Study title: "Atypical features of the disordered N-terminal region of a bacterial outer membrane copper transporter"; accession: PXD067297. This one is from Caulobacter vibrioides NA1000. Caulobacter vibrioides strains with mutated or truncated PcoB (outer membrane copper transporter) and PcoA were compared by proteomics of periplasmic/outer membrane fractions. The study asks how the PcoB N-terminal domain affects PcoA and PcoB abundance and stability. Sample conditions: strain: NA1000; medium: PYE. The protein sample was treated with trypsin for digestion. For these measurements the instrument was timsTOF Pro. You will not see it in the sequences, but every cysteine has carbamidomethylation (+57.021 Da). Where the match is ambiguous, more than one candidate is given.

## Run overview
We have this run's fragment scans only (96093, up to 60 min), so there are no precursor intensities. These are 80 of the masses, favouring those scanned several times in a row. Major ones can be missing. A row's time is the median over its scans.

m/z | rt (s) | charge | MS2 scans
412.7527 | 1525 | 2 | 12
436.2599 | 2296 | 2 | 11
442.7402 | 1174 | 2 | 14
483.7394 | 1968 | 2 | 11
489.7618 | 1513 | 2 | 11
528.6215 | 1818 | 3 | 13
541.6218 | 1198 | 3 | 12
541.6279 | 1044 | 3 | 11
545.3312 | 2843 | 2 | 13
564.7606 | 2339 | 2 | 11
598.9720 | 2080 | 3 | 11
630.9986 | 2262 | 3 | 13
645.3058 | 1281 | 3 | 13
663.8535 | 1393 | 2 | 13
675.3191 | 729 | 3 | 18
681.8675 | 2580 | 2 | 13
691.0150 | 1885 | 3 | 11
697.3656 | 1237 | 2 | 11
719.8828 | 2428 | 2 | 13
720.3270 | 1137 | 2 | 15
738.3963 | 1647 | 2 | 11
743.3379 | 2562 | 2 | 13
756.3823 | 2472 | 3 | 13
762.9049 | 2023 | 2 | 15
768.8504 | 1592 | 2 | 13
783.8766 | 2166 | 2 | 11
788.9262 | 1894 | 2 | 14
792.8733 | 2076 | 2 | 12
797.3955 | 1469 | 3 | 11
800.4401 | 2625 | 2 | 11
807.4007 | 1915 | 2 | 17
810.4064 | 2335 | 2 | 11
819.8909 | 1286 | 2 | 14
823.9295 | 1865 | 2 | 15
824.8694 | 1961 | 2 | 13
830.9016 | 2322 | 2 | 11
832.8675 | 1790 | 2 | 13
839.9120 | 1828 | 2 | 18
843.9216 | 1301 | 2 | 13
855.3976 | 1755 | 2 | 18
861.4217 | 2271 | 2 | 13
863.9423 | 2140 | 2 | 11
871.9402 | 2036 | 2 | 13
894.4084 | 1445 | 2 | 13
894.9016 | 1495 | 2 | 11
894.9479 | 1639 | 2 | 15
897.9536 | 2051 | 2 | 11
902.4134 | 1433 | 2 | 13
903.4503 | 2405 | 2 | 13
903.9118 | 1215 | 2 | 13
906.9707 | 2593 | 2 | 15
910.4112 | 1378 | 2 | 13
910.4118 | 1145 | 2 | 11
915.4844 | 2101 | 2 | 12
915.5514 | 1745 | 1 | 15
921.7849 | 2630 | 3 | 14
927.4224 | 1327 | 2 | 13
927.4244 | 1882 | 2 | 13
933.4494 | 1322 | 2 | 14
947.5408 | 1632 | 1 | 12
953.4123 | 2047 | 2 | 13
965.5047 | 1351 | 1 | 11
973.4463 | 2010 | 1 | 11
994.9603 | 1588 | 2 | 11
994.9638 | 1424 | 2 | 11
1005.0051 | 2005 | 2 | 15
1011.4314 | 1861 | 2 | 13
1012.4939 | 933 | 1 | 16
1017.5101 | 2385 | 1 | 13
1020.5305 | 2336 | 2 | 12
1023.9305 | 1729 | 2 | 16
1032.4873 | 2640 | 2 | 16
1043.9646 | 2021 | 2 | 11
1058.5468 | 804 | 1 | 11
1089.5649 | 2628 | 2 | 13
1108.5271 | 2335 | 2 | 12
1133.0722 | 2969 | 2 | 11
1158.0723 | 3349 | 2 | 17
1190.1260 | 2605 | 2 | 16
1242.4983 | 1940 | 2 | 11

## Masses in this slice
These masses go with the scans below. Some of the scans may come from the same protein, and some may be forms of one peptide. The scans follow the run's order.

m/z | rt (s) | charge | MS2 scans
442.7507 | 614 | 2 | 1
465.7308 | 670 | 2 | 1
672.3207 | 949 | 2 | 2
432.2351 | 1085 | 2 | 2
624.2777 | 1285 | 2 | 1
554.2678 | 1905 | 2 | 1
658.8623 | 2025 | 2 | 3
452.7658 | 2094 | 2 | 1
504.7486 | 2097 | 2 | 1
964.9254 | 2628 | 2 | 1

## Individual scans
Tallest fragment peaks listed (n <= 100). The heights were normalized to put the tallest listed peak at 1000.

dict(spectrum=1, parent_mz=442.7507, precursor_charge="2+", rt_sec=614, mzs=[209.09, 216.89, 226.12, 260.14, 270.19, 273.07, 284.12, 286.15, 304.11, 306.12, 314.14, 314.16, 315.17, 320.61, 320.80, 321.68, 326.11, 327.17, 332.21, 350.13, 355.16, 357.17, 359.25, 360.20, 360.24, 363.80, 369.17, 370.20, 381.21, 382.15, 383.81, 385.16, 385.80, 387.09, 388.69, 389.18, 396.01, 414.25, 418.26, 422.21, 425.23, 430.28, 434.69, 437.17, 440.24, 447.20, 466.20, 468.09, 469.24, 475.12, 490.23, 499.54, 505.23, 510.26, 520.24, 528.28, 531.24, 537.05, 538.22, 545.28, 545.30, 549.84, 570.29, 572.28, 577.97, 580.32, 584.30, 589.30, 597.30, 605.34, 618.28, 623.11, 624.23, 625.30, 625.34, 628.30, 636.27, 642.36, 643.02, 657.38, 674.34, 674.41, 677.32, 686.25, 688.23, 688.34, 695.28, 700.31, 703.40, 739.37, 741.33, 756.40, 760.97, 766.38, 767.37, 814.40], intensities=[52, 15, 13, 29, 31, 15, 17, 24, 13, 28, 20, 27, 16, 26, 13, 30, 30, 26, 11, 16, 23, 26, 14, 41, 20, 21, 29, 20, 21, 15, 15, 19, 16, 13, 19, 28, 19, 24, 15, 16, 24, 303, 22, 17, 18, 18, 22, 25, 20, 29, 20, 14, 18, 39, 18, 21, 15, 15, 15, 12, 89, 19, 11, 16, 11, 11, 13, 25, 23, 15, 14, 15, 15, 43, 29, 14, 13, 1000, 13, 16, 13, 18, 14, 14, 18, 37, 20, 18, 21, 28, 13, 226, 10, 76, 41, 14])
Annotation: 359.25 -> y3; 430.28 -> y4; 545.30 -> y5; 642.36 -> y6; 321.68 -> y6++; 756.40 -> y7; 597.30 -> b6; 528.28 -> y5-NH3; 625.34 -> y6-NH3; 739.37 -> y7-NH3; 370.20 -> y7-NH3++; 226.12 -> b2-NH3; 355.16 -> internal-PDAA
Interpretation: KNPDAALR (prob. 0.99)
Protein: Glycosyltransferase (CCNA_01068, A0A0H3C787)

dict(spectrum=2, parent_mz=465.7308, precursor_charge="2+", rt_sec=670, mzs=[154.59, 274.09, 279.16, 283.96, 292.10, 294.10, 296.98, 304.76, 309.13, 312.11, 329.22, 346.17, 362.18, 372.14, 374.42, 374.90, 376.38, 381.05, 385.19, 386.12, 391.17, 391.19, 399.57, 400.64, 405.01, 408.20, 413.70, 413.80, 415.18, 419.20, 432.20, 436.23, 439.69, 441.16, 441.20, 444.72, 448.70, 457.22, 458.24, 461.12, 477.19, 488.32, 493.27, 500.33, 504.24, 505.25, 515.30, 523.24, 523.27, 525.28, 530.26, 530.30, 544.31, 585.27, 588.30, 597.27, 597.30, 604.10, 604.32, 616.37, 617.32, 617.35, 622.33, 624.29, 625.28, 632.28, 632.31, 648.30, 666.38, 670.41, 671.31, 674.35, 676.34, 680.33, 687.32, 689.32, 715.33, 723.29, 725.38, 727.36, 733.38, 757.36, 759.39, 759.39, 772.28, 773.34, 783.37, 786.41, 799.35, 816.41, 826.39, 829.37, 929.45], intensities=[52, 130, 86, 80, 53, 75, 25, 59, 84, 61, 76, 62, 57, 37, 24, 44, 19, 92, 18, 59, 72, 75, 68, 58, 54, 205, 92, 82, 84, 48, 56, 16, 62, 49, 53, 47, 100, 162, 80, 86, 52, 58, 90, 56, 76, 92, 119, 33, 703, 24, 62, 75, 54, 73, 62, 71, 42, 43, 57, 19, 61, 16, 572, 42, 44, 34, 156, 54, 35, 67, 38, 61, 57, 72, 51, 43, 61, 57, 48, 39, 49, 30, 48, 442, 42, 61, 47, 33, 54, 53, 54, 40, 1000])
Annotation: 436.23 -> y3; 523.27 -> y4; 622.33 -> y5; 759.39 -> y6; 816.41 -> y7; 309.13 -> b3; 408.20 -> b4; 419.20 -> y3-NH3; 505.25 -> y4-H2O; 604.32 -> y5-H2O; 292.10 -> b3-NH3; 391.17 -> b4-NH3; 624.29 -> b6-H2O; 625.28 -> b6-NH3; 457.22 -> p-NH3++
Interpretation: NGHVSFNR (prob. 0.99)
Protein: Glycosyltransferase (CCNA_01068, A0A0H3C787)

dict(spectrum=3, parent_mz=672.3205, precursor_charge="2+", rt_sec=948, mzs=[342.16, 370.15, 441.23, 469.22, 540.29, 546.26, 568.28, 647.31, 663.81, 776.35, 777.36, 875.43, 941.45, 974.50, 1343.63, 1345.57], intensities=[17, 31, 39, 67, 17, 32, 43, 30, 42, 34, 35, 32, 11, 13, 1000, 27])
Annotation: none
Interpretation: none found

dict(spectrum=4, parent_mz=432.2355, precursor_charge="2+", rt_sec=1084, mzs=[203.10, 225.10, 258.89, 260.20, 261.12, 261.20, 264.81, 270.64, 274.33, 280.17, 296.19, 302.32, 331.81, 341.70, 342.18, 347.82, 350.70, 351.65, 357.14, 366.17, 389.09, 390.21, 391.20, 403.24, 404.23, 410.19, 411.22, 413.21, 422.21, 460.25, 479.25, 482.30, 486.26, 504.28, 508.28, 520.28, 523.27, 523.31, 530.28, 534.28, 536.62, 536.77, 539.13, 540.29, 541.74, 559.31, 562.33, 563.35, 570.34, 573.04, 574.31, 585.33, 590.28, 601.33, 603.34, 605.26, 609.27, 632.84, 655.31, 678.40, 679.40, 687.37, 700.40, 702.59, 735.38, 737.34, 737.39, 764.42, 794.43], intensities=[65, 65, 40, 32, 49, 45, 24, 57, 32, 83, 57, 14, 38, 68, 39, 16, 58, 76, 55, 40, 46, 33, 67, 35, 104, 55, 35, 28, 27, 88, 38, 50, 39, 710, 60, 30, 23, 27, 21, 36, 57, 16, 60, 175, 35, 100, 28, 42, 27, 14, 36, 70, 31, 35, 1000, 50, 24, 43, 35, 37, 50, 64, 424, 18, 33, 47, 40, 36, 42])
Annotation: 504.28 -> y4; 603.34 -> y5; 700.40 -> y6; 350.70 -> y6++; 590.28 -> b5; 486.26 -> y4-H2O; 585.33 -> y5-H2O; 341.70 -> y6-H2O++; 342.18 -> b3-H2O
Interpretation: YPVTEVR (prob. 0.99)
Protein: Uncharacterized protein (CCNA_00687, A0A0H3C5C6)

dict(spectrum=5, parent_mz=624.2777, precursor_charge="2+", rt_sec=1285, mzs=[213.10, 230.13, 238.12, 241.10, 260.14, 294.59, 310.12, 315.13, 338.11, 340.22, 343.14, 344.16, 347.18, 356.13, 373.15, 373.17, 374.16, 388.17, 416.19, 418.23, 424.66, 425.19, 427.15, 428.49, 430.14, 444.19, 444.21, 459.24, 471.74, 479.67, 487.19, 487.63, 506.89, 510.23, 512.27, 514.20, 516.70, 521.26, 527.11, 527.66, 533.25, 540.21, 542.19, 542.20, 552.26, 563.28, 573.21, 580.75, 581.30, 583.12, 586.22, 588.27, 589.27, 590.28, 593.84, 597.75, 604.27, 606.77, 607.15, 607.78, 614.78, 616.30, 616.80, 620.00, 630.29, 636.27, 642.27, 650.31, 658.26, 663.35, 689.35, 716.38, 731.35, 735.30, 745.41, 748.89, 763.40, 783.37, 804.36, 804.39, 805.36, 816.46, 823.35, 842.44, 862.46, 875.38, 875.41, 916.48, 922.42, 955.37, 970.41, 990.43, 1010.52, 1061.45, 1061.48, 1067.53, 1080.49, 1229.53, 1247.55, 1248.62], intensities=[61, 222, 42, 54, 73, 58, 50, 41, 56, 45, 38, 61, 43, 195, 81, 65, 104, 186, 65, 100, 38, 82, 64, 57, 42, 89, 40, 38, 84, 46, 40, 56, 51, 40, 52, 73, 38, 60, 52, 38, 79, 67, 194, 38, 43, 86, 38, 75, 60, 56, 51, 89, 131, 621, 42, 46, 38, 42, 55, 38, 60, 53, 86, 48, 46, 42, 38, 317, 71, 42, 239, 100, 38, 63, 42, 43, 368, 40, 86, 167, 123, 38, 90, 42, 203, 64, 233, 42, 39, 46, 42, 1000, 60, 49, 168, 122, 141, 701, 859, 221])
Annotation: 418.23 -> y4; 533.25 -> y5; 590.28 -> y6; 689.35 -> y7; 804.36 -> y8; 875.41 -> y9; 990.43 -> y10; 1061.48 -> y11; 373.15 -> b3; 444.19 -> b4; 230.13 -> a2; 416.19 -> a4; 1247.55 -> p; 315.13 -> internal-GDAA
Interpretation: WADADVGDAAEK (prob. 0.99)
Protein: Glycosyltransferase (CCNA_01068, A0A0H3C787)

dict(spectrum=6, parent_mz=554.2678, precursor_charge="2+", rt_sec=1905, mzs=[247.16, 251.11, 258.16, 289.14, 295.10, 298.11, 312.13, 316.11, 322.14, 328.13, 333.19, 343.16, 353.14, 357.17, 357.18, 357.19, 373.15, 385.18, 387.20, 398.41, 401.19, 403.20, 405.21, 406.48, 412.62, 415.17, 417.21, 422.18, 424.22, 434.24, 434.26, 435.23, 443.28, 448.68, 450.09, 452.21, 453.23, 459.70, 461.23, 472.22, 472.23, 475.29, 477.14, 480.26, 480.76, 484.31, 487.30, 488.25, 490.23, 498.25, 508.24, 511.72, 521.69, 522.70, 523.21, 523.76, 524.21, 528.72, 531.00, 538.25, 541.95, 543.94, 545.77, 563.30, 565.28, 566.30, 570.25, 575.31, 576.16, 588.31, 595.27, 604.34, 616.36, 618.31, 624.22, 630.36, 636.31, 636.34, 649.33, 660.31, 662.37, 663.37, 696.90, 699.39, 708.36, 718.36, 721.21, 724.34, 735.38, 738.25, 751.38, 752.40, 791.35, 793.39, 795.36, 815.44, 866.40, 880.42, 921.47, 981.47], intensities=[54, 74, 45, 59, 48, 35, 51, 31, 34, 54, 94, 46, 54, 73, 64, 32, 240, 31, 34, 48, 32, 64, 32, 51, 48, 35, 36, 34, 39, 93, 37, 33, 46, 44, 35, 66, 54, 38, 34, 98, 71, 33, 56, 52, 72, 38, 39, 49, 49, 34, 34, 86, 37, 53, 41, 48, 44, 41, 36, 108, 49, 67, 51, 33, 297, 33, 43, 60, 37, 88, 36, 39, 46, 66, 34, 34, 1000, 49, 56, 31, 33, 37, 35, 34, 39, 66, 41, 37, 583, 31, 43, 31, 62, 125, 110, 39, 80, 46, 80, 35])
Annotation: 333.19 -> y3; 434.24 -> y4; 565.28 -> y5; 636.31 -> y6; 735.38 -> y7; 921.47 -> y8; 461.23 -> y8++; 373.15 -> b3; 472.22 -> b4; 417.21 -> y4-NH3; 618.31 -> y6-H2O; 718.36 -> y7-NH3; 488.25 -> y9-NH3++; 357.19 -> internal-AWV; 403.20 -> internal-VAMT
Interpretation: DAWVAMTSAR (prob. 0.99)
Protein: Glycosyltransferase (CCNA_01068, A0A0H3C787)

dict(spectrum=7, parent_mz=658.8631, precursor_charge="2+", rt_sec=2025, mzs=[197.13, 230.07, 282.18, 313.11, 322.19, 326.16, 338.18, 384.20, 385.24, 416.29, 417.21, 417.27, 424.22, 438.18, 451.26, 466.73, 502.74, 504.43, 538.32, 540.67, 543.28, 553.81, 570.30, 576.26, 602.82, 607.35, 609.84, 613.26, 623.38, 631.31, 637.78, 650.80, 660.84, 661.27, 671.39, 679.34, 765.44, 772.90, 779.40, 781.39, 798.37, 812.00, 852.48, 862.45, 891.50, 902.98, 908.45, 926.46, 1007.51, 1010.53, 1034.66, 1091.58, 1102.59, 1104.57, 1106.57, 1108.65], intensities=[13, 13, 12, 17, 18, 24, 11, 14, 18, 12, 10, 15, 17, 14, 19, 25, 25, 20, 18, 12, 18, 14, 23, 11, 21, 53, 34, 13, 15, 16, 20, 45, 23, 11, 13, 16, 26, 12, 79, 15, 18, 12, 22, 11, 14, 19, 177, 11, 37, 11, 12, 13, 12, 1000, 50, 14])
Annotation: 338.18 -> y2; 607.35 -> y5; 779.40 -> y7; 908.45 -> y8; 1007.51 -> y9; 1104.57 -> y10; 538.32 -> b5; 197.13 -> internal-VP
Interpretation: LVPVEGDGVIYR (prob. 0.99)
Protein: Glycosyltransferase (CCNA_01068, A0A0H3C787)

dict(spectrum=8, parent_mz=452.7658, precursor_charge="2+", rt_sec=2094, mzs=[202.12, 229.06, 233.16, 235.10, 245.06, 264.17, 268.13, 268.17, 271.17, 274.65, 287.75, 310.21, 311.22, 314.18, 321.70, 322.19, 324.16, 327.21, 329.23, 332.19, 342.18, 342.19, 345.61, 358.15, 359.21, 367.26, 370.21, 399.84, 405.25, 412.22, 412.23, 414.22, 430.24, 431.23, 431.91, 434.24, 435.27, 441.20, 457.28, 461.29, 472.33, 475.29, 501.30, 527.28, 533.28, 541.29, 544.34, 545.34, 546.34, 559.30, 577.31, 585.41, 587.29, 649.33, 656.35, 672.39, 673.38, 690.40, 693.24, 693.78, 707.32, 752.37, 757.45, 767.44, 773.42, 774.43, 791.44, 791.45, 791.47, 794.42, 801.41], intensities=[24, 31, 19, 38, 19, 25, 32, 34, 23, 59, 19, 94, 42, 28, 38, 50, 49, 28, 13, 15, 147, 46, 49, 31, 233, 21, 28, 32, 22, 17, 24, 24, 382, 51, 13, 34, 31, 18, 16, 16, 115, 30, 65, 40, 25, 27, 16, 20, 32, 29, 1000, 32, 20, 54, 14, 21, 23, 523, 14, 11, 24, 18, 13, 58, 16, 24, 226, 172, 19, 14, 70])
Annotation: 359.21 -> y3; 430.24 -> y4; 577.31 -> y5; 690.40 -> y6; 791.44 -> y7; 475.29 -> b4; 342.18 -> y3-NH3; 412.23 -> y4-H2O; 559.30 -> y5-H2O; 672.39 -> y6-H2O; 673.38 -> y6-NH3; 773.42 -> y7-H2O; 774.43 -> y7-NH3; 310.21 -> b3-H2O; 457.28 -> b4-H2O; 332.19 -> internal-LFA
Interpretation: LTLFAPSR (prob. 0.99)
Protein: Uncharacterized protein (CCNA_00687, A0A0H3C5C6)

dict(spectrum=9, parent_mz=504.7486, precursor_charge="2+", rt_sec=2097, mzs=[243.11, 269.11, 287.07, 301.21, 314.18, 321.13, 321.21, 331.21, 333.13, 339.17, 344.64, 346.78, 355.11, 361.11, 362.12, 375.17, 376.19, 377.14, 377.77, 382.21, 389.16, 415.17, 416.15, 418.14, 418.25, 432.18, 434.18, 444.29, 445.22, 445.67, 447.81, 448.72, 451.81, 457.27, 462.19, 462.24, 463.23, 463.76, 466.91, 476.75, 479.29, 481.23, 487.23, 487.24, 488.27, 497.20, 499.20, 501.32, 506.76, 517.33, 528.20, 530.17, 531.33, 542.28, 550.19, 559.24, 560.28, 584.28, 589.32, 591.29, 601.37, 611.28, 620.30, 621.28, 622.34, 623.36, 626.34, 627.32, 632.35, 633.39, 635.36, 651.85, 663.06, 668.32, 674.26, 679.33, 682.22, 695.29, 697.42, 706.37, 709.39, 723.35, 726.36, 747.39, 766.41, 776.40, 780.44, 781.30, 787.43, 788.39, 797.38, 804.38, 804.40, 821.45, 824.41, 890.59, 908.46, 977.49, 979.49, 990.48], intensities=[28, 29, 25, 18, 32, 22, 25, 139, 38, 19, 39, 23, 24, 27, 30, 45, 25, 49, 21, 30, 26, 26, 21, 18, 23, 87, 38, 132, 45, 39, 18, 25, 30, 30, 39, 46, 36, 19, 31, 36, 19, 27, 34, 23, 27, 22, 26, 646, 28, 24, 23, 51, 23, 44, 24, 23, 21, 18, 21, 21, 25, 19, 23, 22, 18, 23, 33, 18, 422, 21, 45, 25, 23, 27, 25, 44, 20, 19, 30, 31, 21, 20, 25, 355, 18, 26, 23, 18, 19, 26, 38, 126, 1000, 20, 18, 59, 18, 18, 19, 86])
Annotation: 331.21 -> y3; 444.29 -> y4; 501.32 -> y5; 632.35 -> y6; 747.39 -> y7; 804.40 -> y8; 377.14 -> b4; 314.18 -> y3-NH3
Interpretation: GFGDMGLGVR (prob. 0.99)
Protein: Glycosyltransferase (CCNA_01068, A0A0H3C787)

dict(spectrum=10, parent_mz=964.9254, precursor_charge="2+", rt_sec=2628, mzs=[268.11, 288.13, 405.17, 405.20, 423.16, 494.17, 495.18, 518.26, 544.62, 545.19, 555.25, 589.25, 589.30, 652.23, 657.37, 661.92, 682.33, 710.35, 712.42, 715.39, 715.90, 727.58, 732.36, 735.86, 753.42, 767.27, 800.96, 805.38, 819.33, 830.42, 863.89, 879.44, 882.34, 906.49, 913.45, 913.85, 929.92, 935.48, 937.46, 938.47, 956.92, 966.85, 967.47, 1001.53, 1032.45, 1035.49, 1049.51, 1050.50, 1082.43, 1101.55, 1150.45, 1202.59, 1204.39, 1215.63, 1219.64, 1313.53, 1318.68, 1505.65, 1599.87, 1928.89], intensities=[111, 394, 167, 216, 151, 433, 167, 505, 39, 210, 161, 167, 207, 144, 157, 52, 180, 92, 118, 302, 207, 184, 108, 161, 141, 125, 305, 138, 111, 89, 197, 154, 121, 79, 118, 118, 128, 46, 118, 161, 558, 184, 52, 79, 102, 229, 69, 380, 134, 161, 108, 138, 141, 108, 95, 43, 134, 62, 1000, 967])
Annotation: 405.17 -> y3; 518.26 -> y4; 1049.51 -> y9; 494.17 -> b4; 652.23 -> b6; 767.27 -> b7; 1032.45 -> y9-NH3
Interpretation: ACFDASDINGFNVIDDR (prob. 0.90)
Protein: Uncharacterized protein (CCNA_00687, A0A0H3C5C6)

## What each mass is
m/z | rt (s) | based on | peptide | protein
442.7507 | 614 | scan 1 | KNPDAALR | Glycosyltransferase (A0A0H3C787)
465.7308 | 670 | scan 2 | NGHVSFNR | Glycosyltransferase (A0A0H3C787)
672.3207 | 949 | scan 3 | unknown | -
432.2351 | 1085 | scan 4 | YPVTEVR | Uncharacterized protein (A0A0H3C5C6)
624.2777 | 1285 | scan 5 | WADADVGDAAEK | Glycosyltransferase (A0A0H3C787)
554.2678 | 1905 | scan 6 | DAWVAMTSAR | Glycosyltransferase (A0A0H3C787)
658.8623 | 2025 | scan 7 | LVPVEGDGVIYR | Glycosyltransferase (A0A0H3C787)
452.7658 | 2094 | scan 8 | LTLFAPSR | Uncharacterized protein (A0A0H3C5C6)
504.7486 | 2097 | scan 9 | GFGDMGLGVR | Glycosyltransferase (A0A0H3C787)
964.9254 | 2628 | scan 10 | ACFDASDINGFNVIDDR | Uncharacterized protein (A0A0H3C5C6)

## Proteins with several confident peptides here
- Scans 1, 2, 5, 6, 7 and 9: 6 peptides of Glycosyltransferase (CCNA_01068, A0A0H3C787). These scans cover residues 91-100, 243-250, 361-372, 376-387 and 408-425 of its 429 residues.
- Scans 4, 8 and 10: 3 peptides of Uncharacterized protein (CCNA_00687, A0A0H3C5C6). These scans cover residues 29-45, 59-66 and 104-110 of its 123 residues.